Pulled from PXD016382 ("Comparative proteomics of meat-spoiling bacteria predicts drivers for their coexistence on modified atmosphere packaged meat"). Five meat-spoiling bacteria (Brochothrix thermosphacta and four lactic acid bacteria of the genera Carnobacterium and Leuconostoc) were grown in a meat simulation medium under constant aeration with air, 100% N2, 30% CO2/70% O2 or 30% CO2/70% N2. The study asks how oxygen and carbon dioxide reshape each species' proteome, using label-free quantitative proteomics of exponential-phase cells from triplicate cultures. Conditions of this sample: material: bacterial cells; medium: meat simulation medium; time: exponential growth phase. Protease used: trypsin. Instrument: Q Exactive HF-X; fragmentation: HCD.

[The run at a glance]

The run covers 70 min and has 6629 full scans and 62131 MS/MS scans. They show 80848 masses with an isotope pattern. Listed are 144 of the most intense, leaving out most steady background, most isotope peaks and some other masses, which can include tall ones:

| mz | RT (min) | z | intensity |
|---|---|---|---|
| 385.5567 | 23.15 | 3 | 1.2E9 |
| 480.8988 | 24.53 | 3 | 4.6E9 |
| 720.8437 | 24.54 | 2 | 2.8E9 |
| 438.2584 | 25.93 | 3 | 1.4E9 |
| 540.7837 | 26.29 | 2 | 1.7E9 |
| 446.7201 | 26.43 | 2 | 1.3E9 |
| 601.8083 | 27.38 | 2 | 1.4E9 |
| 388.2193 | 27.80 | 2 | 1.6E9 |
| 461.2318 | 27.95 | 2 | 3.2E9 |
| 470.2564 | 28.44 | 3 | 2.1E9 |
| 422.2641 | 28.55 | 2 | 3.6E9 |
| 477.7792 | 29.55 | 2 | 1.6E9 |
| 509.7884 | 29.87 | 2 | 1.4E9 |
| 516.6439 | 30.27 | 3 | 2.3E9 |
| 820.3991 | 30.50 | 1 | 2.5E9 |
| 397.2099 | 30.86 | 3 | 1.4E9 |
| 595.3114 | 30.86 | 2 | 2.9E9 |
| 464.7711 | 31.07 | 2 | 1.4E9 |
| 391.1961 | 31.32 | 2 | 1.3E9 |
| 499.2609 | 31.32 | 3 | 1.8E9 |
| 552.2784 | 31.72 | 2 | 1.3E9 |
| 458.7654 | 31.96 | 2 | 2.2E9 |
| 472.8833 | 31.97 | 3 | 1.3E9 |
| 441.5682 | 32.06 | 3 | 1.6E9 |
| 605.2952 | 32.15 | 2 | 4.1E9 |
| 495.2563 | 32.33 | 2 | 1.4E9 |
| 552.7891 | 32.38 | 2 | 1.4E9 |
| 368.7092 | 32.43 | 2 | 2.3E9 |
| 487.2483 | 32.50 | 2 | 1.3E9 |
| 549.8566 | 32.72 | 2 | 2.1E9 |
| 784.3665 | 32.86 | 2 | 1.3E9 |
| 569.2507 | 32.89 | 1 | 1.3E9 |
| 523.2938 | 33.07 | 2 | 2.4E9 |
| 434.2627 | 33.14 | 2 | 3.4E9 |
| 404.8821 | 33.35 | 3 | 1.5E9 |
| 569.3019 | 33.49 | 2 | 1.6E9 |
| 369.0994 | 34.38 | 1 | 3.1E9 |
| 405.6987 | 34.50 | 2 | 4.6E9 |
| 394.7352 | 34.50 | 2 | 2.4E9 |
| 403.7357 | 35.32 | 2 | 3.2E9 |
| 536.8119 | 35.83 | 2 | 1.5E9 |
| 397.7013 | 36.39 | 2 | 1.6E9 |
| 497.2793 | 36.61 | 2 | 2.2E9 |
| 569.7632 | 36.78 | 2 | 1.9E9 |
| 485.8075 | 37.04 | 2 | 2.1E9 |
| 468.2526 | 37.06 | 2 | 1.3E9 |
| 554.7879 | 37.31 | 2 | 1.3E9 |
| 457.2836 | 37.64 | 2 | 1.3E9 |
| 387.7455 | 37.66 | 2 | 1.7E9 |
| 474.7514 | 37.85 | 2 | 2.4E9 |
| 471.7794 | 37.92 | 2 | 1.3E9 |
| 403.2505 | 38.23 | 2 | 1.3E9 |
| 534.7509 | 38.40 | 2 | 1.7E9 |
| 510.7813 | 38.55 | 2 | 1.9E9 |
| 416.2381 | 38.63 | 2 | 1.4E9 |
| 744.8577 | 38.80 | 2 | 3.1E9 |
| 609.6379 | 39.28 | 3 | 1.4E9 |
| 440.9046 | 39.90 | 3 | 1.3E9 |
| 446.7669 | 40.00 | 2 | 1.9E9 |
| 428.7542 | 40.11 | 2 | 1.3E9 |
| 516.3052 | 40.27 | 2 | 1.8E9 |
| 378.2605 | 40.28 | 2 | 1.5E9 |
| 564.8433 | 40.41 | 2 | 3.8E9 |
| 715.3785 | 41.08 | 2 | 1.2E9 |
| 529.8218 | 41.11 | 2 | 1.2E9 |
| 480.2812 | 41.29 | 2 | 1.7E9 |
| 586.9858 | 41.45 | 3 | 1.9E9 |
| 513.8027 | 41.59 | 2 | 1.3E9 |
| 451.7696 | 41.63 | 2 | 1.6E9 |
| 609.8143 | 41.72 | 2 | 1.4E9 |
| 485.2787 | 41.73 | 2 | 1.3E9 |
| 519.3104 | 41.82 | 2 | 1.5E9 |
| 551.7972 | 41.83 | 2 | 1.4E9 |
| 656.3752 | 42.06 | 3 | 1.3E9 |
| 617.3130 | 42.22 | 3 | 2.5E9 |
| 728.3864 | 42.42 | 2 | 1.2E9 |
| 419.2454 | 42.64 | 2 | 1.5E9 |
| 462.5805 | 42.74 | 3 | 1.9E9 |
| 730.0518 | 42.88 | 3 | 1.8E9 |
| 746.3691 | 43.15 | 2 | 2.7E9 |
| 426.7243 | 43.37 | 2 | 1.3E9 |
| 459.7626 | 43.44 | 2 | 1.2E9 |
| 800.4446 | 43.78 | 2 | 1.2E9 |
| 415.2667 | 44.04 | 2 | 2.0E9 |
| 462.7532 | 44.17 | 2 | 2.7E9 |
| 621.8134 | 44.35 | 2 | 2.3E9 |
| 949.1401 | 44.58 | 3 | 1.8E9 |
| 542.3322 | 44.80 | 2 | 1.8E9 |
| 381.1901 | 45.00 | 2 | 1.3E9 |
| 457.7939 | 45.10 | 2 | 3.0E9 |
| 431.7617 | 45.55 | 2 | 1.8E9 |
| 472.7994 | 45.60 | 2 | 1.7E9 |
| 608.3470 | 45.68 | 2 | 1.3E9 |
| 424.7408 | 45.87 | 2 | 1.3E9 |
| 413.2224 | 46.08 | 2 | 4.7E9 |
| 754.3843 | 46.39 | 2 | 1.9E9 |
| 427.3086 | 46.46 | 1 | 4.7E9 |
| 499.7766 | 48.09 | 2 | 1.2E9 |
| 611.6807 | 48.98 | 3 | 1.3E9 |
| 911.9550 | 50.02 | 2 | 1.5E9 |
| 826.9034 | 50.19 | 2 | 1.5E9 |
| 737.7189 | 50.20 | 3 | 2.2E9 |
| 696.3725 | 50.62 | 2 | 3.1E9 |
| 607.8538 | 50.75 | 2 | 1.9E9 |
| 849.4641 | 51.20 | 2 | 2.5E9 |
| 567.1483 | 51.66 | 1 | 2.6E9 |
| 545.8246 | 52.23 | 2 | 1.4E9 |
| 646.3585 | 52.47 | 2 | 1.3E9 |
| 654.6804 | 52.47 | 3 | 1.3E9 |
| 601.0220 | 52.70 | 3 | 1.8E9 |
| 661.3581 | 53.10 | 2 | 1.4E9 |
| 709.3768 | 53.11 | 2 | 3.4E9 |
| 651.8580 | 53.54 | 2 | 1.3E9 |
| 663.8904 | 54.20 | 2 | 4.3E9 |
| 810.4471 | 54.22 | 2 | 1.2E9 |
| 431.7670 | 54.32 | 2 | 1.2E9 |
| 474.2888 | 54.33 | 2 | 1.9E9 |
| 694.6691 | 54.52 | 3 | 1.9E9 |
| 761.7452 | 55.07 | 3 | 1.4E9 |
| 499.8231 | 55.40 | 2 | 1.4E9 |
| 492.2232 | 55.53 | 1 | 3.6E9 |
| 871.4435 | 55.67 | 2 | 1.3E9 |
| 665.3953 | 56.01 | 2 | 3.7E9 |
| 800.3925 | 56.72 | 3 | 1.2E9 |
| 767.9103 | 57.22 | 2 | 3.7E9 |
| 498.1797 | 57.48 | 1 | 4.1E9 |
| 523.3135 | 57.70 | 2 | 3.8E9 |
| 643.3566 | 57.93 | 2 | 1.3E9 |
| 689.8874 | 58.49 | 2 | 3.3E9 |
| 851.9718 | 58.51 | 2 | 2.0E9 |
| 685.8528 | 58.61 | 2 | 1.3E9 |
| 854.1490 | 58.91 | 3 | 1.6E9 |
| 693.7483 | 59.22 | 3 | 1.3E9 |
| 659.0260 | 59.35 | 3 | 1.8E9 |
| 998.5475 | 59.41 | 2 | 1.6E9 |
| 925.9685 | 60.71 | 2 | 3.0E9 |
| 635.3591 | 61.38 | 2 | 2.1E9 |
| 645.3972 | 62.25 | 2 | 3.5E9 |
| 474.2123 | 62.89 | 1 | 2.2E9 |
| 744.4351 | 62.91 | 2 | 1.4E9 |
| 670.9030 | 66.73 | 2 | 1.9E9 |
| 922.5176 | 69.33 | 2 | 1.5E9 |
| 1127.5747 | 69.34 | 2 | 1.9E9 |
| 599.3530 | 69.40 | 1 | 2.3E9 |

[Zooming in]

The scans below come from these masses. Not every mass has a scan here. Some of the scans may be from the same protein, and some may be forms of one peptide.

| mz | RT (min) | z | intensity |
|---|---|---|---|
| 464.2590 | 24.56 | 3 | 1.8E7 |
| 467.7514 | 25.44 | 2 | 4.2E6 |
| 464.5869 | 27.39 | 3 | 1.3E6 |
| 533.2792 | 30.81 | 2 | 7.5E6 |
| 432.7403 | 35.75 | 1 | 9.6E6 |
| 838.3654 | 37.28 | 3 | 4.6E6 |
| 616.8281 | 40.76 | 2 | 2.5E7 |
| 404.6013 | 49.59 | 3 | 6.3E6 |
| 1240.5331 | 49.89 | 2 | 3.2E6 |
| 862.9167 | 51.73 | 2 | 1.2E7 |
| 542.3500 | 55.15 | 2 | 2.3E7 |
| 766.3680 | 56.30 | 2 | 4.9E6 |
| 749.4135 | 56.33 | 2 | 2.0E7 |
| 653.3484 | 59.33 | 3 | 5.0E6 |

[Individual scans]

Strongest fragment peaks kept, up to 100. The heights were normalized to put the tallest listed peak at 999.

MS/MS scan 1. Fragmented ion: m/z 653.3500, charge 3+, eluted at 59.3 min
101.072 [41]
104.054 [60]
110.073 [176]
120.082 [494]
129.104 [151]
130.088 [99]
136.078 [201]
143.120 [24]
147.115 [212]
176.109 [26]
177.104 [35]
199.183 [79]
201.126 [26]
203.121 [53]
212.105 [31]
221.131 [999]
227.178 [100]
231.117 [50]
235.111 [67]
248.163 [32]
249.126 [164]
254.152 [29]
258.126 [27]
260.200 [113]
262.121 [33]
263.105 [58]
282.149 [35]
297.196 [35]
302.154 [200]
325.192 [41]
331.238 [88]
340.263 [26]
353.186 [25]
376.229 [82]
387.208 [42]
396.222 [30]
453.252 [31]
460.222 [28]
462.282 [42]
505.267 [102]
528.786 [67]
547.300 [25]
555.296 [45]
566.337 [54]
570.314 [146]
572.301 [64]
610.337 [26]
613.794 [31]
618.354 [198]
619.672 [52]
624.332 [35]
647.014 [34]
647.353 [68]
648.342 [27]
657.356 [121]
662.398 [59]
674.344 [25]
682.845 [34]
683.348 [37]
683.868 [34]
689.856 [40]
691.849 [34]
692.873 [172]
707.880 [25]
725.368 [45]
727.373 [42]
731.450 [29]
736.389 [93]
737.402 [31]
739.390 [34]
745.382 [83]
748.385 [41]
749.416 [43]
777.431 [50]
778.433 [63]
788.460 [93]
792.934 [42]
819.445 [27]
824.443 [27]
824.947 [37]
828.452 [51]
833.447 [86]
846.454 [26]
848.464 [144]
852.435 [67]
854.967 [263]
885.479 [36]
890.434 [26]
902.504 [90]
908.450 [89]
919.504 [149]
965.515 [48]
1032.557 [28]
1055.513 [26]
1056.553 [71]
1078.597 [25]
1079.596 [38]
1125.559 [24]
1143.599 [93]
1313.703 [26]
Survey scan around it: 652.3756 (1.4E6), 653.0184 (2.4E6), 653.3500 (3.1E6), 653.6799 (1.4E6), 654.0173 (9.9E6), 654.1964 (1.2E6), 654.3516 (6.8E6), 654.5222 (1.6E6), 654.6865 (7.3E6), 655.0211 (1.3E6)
Peaks accounted for:
imm(F) 120.082
y1 147.115
imm(Y) 136.078
y6 618.354
y13^2+ 692.873
y1-H2O 129.104
y5 505.267
y1-NH3 130.088
y8 788.460
y9 902.504
b8 908.450
b7 745.382
y14^2+ 749.416
b7-H2O 727.373
y9-NH3 885.479
y13-H2O^2+ 683.868
y2 248.163
b11^2+ 613.794
y10-NH3 1032.557
b8-H2O 890.434
b9 1055.513
b6 674.344
Candidate sequences:
- DSEKLTAYFNGLLEGATK as its M+1 isotope 0.99
From: Glyoxalase/bleomycin resistance/extradiol dioxygenase family protein (RAK27_09165, A0AAW9K217)

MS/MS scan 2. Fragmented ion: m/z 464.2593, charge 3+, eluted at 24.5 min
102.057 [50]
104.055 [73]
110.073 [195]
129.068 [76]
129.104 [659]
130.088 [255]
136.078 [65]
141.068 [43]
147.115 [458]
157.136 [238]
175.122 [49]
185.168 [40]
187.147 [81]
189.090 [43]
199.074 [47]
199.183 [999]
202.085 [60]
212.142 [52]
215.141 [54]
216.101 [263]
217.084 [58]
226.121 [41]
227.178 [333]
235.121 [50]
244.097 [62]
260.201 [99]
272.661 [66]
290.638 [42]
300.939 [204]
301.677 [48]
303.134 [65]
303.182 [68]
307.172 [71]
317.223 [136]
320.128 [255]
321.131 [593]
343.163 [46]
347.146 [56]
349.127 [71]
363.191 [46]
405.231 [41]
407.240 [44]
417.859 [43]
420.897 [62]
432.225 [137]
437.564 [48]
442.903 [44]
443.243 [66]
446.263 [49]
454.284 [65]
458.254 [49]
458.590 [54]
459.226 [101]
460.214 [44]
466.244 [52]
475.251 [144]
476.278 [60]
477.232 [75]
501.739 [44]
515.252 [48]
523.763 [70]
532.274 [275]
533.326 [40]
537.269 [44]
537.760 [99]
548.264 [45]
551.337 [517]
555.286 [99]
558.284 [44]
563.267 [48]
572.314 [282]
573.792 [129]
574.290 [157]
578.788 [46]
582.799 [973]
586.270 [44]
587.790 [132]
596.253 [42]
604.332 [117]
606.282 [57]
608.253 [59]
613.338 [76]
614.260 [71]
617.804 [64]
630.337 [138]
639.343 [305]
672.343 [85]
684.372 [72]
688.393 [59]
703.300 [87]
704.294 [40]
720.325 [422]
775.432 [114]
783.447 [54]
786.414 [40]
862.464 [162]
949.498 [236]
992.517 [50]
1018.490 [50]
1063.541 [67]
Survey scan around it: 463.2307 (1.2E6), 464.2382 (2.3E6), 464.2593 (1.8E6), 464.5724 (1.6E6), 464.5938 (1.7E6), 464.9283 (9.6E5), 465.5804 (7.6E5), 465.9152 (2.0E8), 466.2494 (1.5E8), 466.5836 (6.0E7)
Peaks accounted for:
a2 199.183
y11^2+ 582.799
y1-H2O 129.104
y5 551.337
y1 147.115
b2 227.178
y12^2+ 639.343
y10^2+ 532.274
int TN 216.101
y1-NH3 130.088
y9 949.498
imm(H) 110.073
y8 862.464
y11-NH3^2+ 574.290
y9^2+ 475.251
y12-H2O^2+ 630.337
y3 317.223
y11-H2O^2+ 573.792
y7 775.432
y2 260.201
int LT-CO 187.147
y10-NH3^2+ 523.763
y10 1063.541
int TNS 303.134
y4 454.284
int NS 202.085
y6 688.393
int LT 215.141
p-H2O^3+ iso1 458.590
y9-H2O^2+ 466.244
int HP 235.121
p-H2O^3+ 458.254
int PHGI 405.231
Candidate sequences:
- ILTNSSSHPHGIK 0.99
From: YwbE family protein (RAK27_14870, A0AAW9KCY1)

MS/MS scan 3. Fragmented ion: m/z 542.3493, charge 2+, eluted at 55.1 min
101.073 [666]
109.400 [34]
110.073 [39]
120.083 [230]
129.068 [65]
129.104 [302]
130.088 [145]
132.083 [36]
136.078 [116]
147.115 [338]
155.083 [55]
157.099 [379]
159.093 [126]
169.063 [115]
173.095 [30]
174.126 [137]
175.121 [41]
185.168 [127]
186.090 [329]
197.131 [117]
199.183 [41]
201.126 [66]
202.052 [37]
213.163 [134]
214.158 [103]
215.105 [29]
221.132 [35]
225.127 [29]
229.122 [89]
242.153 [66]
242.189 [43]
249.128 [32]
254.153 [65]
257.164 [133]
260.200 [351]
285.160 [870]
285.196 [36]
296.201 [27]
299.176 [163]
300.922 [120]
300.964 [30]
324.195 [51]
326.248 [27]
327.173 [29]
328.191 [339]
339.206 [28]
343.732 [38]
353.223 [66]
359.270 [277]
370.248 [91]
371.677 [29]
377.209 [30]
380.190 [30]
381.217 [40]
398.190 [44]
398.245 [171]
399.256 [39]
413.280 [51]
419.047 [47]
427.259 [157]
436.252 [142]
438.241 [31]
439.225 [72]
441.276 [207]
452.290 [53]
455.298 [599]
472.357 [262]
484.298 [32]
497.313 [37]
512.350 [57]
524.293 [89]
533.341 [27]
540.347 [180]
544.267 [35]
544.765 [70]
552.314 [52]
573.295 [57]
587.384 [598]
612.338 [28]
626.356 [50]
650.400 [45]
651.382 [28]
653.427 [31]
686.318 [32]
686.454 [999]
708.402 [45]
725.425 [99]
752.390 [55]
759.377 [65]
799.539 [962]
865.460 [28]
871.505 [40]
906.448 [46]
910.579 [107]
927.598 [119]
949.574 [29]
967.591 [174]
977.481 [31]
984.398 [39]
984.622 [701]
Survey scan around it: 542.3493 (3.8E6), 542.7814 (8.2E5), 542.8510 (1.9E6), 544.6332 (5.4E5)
Peaks accounted for:
y6 686.454
y7 799.539
b3 285.160
y9 984.622
imm(Q) 101.073
y8-H2O^2+ 455.298
y5 587.384
b2 157.099
y2 260.200
int LVD 328.191
y1 147.115
int GQ 186.090
a2 129.104
y3 359.270
y4 472.357
int LVDI 441.276
y9-NH3 967.591
b4 398.245
int GQL 299.176
int VDIV 427.259
y1-NH3 130.088
int LV 213.163
a3 257.164
int LV-CO 185.168
y8 927.598
y8-NH3 910.579
int QL-CO 214.158
b7 725.425
a4 370.248
int DI 229.122
int DI-CO 201.126
int QL 242.153
b7-NH3 708.402
y2-H2O 242.189
b4-NH3 381.217
y6^2+ 343.732
b5 497.313
y9-NH3^2+ 484.298
int VD 215.105
b6 612.338
int IVL 326.248
p-H2O^2+ 533.341
Candidate sequences:
- VGQLVDIVLK 0.99
From: YwbE family protein (RAK27_14870, A0AAW9KCY1)

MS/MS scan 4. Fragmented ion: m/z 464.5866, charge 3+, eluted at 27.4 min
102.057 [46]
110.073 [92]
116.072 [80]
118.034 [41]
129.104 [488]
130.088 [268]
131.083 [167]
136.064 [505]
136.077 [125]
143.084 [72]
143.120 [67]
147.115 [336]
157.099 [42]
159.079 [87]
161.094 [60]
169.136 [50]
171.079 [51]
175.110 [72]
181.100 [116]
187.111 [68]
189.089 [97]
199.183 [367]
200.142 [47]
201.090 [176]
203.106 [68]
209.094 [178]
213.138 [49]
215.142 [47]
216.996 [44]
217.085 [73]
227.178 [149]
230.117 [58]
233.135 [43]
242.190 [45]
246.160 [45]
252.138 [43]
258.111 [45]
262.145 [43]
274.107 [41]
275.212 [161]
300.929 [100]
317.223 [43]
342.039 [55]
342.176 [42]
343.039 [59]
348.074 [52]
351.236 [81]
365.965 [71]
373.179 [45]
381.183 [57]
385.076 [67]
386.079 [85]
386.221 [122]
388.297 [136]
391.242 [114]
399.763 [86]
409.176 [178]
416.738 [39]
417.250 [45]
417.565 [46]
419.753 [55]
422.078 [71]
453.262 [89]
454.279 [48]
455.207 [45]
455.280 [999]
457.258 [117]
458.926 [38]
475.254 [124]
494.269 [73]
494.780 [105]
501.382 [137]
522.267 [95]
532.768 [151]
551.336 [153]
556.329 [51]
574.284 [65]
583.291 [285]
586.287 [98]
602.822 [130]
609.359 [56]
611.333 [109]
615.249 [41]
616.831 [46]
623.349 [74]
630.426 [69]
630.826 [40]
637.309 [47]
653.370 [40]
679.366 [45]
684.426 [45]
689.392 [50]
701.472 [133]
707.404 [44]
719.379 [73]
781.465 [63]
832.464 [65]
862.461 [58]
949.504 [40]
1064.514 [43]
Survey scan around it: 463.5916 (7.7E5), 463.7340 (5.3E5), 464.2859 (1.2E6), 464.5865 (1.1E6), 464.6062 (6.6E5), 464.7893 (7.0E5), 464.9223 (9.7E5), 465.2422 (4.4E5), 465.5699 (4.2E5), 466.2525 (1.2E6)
Compared with scan 2, the neutral mass is about 0.98 Da heavier. The peaks in common include scan 2's b2, y1, y3, y4, y5, y8, y9 and y9^2+. Shifted by that mass, divided by the ion's charge: that scan's y10 to 1064.514, y10^2+ to 532.768, y11^2+ to 583.291.
Peaks accounted for:
y1-H2O 129.104
a2 199.183
y1 147.115
y11^2+ 583.291
y1-NH3 130.088
y5 551.336
y10^2+ 532.768
b2 227.178
y9^2+ 475.254
imm(H) 110.073
y11-H2O^2+ 574.284
y8 862.461
y4 454.279
y2-H2O 242.190
y10 1064.514
y3 317.223
y9 949.504
y12-H2O^2+ 630.826
Candidate sequences:
- ILTN(deam)SSSHPHGIK 0.99
From: YwbE family protein (RAK27_14870, A0AAW9KCY1)

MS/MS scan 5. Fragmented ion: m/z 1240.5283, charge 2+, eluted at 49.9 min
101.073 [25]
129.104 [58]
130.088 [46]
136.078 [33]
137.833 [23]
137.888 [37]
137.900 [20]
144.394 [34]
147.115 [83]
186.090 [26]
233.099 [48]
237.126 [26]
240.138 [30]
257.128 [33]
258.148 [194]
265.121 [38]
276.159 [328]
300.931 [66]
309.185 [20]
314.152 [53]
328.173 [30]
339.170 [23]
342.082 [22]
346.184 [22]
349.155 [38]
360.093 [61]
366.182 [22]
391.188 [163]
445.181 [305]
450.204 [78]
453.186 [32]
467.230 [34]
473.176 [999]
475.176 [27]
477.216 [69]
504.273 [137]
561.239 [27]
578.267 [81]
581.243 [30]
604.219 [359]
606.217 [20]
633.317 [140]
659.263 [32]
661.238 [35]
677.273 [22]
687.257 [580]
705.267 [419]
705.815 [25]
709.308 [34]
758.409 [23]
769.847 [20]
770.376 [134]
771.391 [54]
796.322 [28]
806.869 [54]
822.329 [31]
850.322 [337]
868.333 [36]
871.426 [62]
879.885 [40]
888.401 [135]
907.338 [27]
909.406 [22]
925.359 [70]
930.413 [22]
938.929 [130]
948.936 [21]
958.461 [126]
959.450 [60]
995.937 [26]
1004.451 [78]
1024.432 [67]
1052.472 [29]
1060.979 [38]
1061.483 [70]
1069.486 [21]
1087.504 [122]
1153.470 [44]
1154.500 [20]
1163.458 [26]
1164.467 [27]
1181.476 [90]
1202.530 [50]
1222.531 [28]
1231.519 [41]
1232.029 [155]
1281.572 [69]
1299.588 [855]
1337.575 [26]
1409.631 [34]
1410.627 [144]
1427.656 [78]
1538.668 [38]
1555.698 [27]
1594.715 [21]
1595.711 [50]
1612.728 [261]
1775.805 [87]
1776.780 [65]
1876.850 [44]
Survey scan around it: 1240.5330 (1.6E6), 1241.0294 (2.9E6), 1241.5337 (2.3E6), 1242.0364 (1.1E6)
Peaks accounted for:
b4 473.176
y11 1299.588
b6-H2O 687.257
b6 705.267
b5 604.219
b7-H2O 850.322
y2 276.159
a4 445.181
y14 1612.728
y2-H2O 258.148
y3 391.188
p-NH3^2+ 1232.029
y12-NH3 1410.627
y5 633.317
y4 504.273
y15^2+ 888.401
y6 770.376
y16^2+ 938.929
y8 958.461
y9 1087.504
b10 1181.476
y15 1775.805
y1 147.115
y17^2+ 1004.451
y12 1427.656
int TYGQ 450.204
b8 925.359
y11-H2O 1281.572
int YGQQ 477.216
y7 871.426
b3 360.093
y1-H2O 129.104
y14^2+ 806.869
int GQQ 314.152
y14-NH3 1595.711
y10 1202.530
int MT 233.099
y1-NH3 130.088
y16 1876.850
p-H2O^2+ 1231.519
y15-NH3^2+ 879.885
y13-NH3 1538.668
int YGQ 349.155
int TY 265.121
b7 868.333
y12-H2O 1409.631
imm(Y) 136.078
int QQ 257.128
int MTYG 453.186
int LMT-H2O 328.173
y18-NH3^2+ 1052.472
y13 1555.698
b8-H2O 907.338
b10-H2O iso1 1164.467
int TY-CO 237.126
int GQ 186.090
y17-NH3^2+ 995.937
b10-H2O 1163.458
y12-NH3^2+ 705.815
imm(Q) 101.073
a6 677.273
y16-NH3^2+ 930.413
int LMT 346.184
b3-H2O 342.082
y9-H2O 1069.486
y14-H2O 1594.715
y13-NH3^2+ 769.847
Candidate sequences:
- C(pyrocam)TDLMTYGQQPDESTHELDEK 0.70
From: Glyoxalase/bleomycin resistance/extradiol dioxygenase family protein (RAK27_09165, A0AAW9K217), if the peptide is right

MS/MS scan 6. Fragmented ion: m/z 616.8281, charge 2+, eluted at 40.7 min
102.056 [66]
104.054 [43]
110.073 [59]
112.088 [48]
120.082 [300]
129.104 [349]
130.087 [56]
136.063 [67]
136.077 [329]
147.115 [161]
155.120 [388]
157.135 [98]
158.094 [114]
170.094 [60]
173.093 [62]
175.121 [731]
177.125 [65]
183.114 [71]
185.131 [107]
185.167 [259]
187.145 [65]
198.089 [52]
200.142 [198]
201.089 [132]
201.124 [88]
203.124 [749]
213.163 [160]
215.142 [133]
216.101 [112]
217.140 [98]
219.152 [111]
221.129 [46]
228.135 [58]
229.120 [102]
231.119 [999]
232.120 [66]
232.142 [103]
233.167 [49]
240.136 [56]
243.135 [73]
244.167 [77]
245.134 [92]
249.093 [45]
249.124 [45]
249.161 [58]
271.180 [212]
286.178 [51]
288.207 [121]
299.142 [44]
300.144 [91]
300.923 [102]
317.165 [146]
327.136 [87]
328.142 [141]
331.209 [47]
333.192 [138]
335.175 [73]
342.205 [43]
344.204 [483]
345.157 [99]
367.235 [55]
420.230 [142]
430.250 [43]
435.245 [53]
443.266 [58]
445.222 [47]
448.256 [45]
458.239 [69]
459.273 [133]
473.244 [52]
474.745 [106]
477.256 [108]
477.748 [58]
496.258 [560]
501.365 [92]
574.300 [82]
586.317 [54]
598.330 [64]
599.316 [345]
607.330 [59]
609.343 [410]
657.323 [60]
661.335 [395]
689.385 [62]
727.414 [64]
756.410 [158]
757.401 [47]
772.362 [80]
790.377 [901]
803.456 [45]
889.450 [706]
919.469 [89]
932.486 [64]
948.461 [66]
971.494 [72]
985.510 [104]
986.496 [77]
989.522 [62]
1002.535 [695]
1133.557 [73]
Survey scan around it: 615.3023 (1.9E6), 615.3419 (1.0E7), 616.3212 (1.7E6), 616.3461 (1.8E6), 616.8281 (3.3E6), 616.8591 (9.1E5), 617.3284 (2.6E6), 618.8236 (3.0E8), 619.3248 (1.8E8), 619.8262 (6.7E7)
Peaks accounted for:
b2 231.119
y7 790.377
a2 203.124
y1 175.121
y8 889.450
y9 1002.535
b3 344.204
y6 661.335
int LV-CO 185.167
int QV-CO 200.142
int LV 213.163
y4 459.273
y1-NH3 158.094
y9-NH3 985.510
y2 232.142
int VE 229.120
int ML-CO 217.140
int ML 245.134
int VE-CO 201.124
y5 574.300
y7-H2O 772.362
y10 1133.557
imm(E) 102.056
b4 443.266
int QV 228.135
int MLVE 473.244
imm(R-NH3) 112.088
y8^2+ 445.222
y3 331.209
int LVE 342.205
imm(M) 104.054
Candidate sequences:
- VMLVESDQVGR 0.99
From: YwbE family protein (RAK27_14870, A0AAW9KCY1)

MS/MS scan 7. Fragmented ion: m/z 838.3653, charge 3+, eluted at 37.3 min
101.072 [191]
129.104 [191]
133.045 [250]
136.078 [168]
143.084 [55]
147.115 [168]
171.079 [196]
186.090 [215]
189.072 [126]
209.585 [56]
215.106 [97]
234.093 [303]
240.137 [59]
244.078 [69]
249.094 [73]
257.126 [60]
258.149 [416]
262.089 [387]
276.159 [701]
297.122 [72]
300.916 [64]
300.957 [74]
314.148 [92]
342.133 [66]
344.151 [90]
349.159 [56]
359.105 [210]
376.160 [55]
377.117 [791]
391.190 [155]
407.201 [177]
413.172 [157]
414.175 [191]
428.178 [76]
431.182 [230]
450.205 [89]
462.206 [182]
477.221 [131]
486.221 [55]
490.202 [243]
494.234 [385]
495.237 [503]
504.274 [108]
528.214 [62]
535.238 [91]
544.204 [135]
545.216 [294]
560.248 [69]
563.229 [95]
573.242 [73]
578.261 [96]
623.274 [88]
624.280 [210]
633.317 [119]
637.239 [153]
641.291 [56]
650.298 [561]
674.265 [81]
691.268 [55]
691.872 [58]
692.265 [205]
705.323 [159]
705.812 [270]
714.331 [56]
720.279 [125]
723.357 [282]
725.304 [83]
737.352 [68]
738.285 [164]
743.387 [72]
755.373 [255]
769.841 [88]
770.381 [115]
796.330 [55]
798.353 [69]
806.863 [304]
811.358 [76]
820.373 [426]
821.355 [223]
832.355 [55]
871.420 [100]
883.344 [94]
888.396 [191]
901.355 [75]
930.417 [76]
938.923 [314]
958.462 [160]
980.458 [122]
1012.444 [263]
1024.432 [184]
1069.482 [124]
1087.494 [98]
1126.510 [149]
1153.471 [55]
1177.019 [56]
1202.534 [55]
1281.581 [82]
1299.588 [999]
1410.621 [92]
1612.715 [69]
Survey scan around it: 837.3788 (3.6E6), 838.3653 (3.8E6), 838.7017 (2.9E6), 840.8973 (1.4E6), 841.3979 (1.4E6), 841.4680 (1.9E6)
Peaks accounted for:
y11 1299.588
b3 377.117
y2 276.159
y11^2+ 650.298
y2-H2O 258.149
b2 262.089
y16^2+ 938.923
y14^2+ 806.863
a2 234.093
y12-NH3^2+ 705.812
y17^2+ 1012.444
a1 133.045
b4 490.202
int GQ 186.090
b3-H2O 359.105
imm(Q) 101.072
y1-H2O 129.104
y15^2+ 888.396
a4 462.206
imm(Y) 136.078
y1 147.115
b6 738.285
y8 958.462
y12-H2O^2+ 705.323
y3 391.190
b5 637.239
y19^2+ 1126.510
b6-H2O 720.279
y9-H2O 1069.482
y5 633.317
y6 770.381
y4 504.274
y7 871.420
y9 1087.494
b7-H2O 883.344
y12-NH3 1410.621
int GQQ 314.148
int TYGQ 450.205
y13-NH3^2+ 769.841
y11-H2O 1281.581
y16-NH3^2+ 930.417
b7 901.355
int M(ox)T 249.094
b5-CH4SO 573.242
y14 1612.715
y14-NH3^2+ 798.353
b2-H2O 244.078
int PDE 342.133
int QQ 257.126
y11-H2O^2+ 641.291
y12^2+ 714.331
y20^2+ 1177.019
y10 1202.534
p-H2O^3+ 832.355
int DLM(ox) 376.160
Candidate sequences:
- C(cam)TDLM(ox)TYGQQPDESTHELDEK 0.99
From: Glyoxalase/bleomycin resistance/extradiol dioxygenase family protein (RAK27_09165, A0AAW9K217)

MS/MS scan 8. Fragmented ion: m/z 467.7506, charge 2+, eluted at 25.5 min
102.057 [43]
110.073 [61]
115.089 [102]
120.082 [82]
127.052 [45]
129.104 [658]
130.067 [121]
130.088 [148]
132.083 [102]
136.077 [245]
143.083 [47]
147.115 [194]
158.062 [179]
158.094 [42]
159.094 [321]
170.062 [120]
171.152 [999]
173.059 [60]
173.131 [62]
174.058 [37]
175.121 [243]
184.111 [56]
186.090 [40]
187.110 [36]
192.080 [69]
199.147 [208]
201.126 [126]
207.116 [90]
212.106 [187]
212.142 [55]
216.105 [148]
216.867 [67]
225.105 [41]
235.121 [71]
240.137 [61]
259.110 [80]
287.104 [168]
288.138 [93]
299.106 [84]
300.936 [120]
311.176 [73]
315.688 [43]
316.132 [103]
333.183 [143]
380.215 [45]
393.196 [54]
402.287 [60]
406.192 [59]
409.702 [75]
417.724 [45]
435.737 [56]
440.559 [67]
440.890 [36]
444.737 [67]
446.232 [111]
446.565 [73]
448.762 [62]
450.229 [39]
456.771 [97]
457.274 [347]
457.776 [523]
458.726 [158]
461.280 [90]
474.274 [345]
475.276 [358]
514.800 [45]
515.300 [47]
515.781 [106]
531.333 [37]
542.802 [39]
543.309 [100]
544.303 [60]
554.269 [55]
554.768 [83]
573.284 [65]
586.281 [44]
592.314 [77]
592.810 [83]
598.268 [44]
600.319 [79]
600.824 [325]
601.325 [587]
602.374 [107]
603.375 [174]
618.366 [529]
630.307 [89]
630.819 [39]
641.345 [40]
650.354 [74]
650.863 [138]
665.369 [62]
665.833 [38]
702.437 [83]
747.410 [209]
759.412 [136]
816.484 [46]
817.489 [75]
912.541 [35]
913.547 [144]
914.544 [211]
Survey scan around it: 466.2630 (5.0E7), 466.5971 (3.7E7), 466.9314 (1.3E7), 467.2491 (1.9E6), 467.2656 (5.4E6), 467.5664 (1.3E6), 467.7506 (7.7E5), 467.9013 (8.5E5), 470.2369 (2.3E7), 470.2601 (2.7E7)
Peaks accounted for: none made
Candidate sequences: unidentified

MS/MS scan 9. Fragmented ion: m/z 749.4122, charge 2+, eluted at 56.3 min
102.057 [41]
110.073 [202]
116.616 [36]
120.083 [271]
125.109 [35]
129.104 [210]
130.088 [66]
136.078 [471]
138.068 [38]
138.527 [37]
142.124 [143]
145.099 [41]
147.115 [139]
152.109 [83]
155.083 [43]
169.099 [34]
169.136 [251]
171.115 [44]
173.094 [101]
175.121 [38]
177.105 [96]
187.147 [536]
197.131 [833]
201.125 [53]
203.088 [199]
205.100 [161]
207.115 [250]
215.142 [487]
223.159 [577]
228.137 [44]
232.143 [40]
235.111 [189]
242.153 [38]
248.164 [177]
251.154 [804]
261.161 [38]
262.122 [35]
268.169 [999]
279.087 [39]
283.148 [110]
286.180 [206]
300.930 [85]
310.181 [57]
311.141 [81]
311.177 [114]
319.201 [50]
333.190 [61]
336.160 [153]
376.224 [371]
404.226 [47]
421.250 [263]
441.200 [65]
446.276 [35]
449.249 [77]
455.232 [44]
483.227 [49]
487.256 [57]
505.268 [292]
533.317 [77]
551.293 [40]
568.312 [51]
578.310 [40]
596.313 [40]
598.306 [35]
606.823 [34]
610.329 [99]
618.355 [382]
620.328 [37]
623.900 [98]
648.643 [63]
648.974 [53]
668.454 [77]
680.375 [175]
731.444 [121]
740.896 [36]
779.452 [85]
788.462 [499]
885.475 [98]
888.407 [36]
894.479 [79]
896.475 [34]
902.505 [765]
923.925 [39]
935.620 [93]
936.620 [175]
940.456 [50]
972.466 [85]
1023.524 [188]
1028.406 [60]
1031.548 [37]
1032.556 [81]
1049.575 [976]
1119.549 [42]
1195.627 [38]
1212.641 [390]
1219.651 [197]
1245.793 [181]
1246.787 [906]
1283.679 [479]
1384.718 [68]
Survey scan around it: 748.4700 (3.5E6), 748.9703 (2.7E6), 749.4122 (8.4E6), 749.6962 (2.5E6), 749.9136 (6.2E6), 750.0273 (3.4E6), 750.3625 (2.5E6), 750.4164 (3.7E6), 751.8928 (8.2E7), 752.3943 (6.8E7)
Peaks accounted for:
b3-H2O 268.169
y10 1049.575
b2-H2O 197.131
y9 902.505
a2 187.147
y8 788.462
b2 215.142
y12 1283.679
imm(Y) 136.078
y11 1212.641
y6 618.355
y4 376.224
y5 505.268
imm(F) 120.083
a4 421.250
int AY-CO 207.115
y1-H2O 129.104
b3 286.180
int AY 235.111
y2 248.164
int TAY 336.160
y1 147.115
y7 731.444
int YF-CO 283.148
int TA 173.094
y9-NH3 885.475
int YF 311.141
y10-NH3 1032.556
b4 449.249
y13 1384.718
y1-NH3 130.088
y5-H2O 487.256
y3 319.201
int TAYF 483.227
int GL 171.115
int TA-H2O 155.083
imm(E) 102.057
int TA-CO 145.099
b5-H2O 578.310
b5 596.313
p-NH3^2+ 740.896
int FN 262.122
y11-NH3^2+ 598.306
y11^2+ 606.823
Candidate sequences:
- LTAYFNGLLEGATK 0.99
From: Glyoxalase/bleomycin resistance/extradiol dioxygenase family protein (RAK27_09165, A0AAW9K217)

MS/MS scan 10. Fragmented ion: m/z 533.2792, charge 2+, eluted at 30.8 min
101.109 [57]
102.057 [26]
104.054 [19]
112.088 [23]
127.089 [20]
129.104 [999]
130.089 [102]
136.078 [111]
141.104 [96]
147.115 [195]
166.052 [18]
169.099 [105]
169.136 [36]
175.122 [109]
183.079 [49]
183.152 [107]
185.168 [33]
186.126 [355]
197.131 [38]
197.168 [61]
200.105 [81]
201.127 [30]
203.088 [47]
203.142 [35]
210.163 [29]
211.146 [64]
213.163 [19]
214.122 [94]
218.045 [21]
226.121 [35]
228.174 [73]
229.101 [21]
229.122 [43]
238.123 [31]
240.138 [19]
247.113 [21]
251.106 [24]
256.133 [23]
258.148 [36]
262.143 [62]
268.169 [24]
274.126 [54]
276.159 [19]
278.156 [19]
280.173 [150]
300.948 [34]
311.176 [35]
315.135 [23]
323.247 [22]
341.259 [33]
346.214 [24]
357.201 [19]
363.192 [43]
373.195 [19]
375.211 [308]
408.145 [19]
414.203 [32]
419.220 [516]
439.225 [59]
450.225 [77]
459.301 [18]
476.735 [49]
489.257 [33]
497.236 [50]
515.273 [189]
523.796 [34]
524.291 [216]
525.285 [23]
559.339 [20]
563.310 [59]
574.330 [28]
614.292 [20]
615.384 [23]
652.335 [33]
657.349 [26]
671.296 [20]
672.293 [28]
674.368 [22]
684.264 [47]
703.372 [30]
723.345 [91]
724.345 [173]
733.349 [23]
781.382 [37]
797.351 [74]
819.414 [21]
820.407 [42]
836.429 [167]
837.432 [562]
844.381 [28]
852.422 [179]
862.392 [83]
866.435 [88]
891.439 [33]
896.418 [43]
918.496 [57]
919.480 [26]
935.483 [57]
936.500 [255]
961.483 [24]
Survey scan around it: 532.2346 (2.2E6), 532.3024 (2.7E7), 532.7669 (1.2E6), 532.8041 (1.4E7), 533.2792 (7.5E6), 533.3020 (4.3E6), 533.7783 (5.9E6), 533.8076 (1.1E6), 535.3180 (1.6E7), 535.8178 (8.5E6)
Peaks accounted for:
y1-H2O 129.104
y6 iso1 837.432
y1 147.115
y5 iso1 724.345
y6 836.429
imm(Y) 136.078
y1-NH3 130.089
y5 723.345
y3 439.225
y7-NH3 918.496
imm(K) 101.109
b2 229.122
y2-H2O 258.148
a2 201.127
a1 102.057
y6-NH3 819.414
b4^2+ 240.138
y2 276.159
Candidate sequences:
- EVIHFYEK as its M+1 isotope 0.90
- IDYDEVRR 0.05
Another sequence also explains some of the peaks.
From: Glyoxalase/bleomycin resistance/extradiol dioxygenase family protein (RAK27_09165, A0AAW9K217)

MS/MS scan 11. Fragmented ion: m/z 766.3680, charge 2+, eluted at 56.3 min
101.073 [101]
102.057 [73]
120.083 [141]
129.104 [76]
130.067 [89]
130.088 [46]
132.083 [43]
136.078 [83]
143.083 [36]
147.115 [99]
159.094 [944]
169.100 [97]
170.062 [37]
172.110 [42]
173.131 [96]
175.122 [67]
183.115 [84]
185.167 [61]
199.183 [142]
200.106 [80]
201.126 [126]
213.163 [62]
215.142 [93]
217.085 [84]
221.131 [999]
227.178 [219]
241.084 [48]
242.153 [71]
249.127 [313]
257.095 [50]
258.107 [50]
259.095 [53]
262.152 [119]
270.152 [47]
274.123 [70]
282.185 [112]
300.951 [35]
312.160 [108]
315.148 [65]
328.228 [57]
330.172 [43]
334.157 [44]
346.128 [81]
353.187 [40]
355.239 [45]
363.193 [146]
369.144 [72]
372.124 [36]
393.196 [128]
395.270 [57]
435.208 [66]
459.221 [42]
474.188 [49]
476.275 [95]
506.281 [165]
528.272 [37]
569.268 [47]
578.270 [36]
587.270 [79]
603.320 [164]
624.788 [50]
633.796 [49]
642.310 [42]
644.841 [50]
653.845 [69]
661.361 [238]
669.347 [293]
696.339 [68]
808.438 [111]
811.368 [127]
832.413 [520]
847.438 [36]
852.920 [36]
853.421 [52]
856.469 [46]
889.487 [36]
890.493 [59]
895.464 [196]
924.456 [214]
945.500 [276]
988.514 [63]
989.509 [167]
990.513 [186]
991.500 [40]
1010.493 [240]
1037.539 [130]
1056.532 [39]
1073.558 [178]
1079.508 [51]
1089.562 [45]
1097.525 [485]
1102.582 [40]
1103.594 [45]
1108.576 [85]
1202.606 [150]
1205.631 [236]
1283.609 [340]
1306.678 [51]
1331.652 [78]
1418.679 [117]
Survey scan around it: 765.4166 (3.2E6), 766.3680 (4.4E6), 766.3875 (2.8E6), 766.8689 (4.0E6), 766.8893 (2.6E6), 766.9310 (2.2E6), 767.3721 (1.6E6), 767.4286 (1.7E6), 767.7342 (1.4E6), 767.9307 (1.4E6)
Peaks accounted for:
a2 221.131
imm(W) 159.094
y10 1097.525
y11 1283.609
b2 249.127
y9 1010.493
y6 661.361
y8 895.464
y3 363.193
imm(F) 120.083
y7 808.438
imm(Q) 101.073
y1 147.115
y4 476.275
y1-H2O 129.104
b3 435.208
y10-H2O 1079.508
y11-NH3^2+ 633.796
y1-NH3 130.088
y11^2+ 642.310
Candidate sequences:
- TFWSDSFGQLTDK 0.99
From: Glyoxalase/bleomycin resistance/extradiol dioxygenase family protein (RAK27_09165, A0AAW9K217)
Another precursor seems to contribute: ISEEQLYYLMSR (2+, m/z 766.39): y1 175.122, b2 201.126, y2 262.152, b3 330.172, y3 393.196, y4 506.281, y5 669.347, y6 832.413, y7 945.500, y8 1073.558, y9 1202.606, y10 1331.652, y11 1418.679

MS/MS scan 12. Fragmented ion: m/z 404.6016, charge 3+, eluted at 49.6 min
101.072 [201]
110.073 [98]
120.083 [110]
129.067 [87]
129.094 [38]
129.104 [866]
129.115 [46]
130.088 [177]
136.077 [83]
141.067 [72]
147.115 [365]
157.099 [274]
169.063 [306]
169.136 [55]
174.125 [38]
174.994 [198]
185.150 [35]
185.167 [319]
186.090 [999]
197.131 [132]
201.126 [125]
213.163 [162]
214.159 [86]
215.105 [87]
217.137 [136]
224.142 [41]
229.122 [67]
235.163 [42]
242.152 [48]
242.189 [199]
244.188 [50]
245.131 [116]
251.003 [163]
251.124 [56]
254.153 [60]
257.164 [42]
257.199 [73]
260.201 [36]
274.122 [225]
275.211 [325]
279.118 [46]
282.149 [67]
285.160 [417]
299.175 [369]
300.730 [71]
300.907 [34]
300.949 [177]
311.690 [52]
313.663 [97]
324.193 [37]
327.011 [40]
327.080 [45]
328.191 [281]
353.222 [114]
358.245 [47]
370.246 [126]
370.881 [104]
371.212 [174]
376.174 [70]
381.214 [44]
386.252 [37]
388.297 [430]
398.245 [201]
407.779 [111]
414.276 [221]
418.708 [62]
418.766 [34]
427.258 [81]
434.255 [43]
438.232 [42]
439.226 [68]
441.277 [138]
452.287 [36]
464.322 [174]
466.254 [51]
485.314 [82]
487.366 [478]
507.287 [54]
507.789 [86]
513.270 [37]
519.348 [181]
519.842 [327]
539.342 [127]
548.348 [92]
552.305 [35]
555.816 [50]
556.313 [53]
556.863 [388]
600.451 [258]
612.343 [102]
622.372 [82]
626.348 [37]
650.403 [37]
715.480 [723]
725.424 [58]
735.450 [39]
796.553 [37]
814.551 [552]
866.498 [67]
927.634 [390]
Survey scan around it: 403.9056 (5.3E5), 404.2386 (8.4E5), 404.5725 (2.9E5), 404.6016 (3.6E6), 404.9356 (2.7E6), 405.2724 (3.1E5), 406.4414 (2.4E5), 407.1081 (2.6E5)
Relative to scan 3, the neutral mass is about 128.10 Da heavier. Shared peaks include that scan's b2, b3, b4, b6, b7 and y1. Shifted by that mass: scan 3's y2 to 388.297 (y3 here), y3 to 487.366 (y4 here), y4 to 600.451 (y5 here), y5 to 715.480 (y6 here), y6 to 814.551 (y7 here).
Peaks accounted for:
int GQ 186.090
a2 129.104
y6 715.480
y7 814.551
y4 487.366
y3 388.297
b3 285.160
y8 927.634
y10^2+ 556.863
int GQL 299.175
y1 147.115
y9-NH3^2+ 519.842
y2 275.211
int LV-CO 185.167
int LVD 328.191
b2 157.099
y5 600.451
b4 398.245
imm(Q) 101.072
int LK 242.189
y9-H2O^2+ 519.348
y1-NH3 130.088
y8^2+ 464.322
int LV 213.163
int LVDI 441.277
int DI-CO 201.126
y7^2+ 407.779
b6 612.343
y10-NH3^2+ 548.348
int VD 215.105
int QL-CO 214.159
int VDIV 427.258
y2-H2O 257.199
y5^2+ 300.730
int DI 229.122
b7 725.424
y4^2+ 244.188
int QL 242.152
y6^2+ 358.245
b4-NH3 381.214
a3 257.164
Candidate sequences:
- VGQLVDIVLKK 0.99
From: YwbE family protein (RAK27_14870, A0AAW9KCY1)

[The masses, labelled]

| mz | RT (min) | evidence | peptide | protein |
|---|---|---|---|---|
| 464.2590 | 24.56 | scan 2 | ILTNSSSHPHGIK | YwbE family protein (A0AAW9KCY1) |
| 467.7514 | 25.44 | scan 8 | no label | - |
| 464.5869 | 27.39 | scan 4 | ILTN(deam)SSSHPHGIK | YwbE family protein (A0AAW9KCY1) |
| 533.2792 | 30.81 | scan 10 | EVIHFYEK as its M+1 isotope | Glyoxalase/bleomycin resistance/extradiol dioxygenase family protein (A0AAW9K217) |
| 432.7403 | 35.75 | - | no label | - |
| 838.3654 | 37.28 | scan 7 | C(cam)TDLM(ox)TYGQQPDESTHELDEK | Glyoxalase/bleomycin resistance/extradiol dioxygenase family protein (A0AAW9K217) |
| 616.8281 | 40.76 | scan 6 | VMLVESDQVGR | YwbE family protein (A0AAW9KCY1) |
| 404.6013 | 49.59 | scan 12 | VGQLVDIVLKK | YwbE family protein (A0AAW9KCY1) |
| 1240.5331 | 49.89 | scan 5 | C(pyrocam)TDLMTYGQQPDESTHELDEK (uncertain) | Glyoxalase/bleomycin resistance/extradiol dioxygenase family protein (A0AAW9K217), if the peptide is right |
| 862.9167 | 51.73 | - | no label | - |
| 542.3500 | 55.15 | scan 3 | VGQLVDIVLK | YwbE family protein (A0AAW9KCY1) |
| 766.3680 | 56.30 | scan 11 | TFWSDSFGQLTDK | Glyoxalase/bleomycin resistance/extradiol dioxygenase family protein (A0AAW9K217) |
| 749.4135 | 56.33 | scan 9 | LTAYFNGLLEGATK | Glyoxalase/bleomycin resistance/extradiol dioxygenase family protein (A0AAW9K217) |
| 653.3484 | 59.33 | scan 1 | DSEKLTAYFNGLLEGATK as its M+1 isotope | Glyoxalase/bleomycin resistance/extradiol dioxygenase family protein (A0AAW9K217) |

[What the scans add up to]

- Scans 1, 7, 9, 10 and 11: 5 peptides of Glyoxalase/bleomycin resistance/extradiol dioxygenase family protein (RAK27_09165, A0AAW9K217). These scans cover residues 15-22, 28-48, 92-109 and 116-128 of its 139 residues. Scan 5 may belong here too.
- Scans 2, 3, 4, 6 and 12: 4 peptides of YwbE family protein (RAK27_14870, A0AAW9KCY1). These scans cover residues 11-21 and 36-59 of its 66 residues.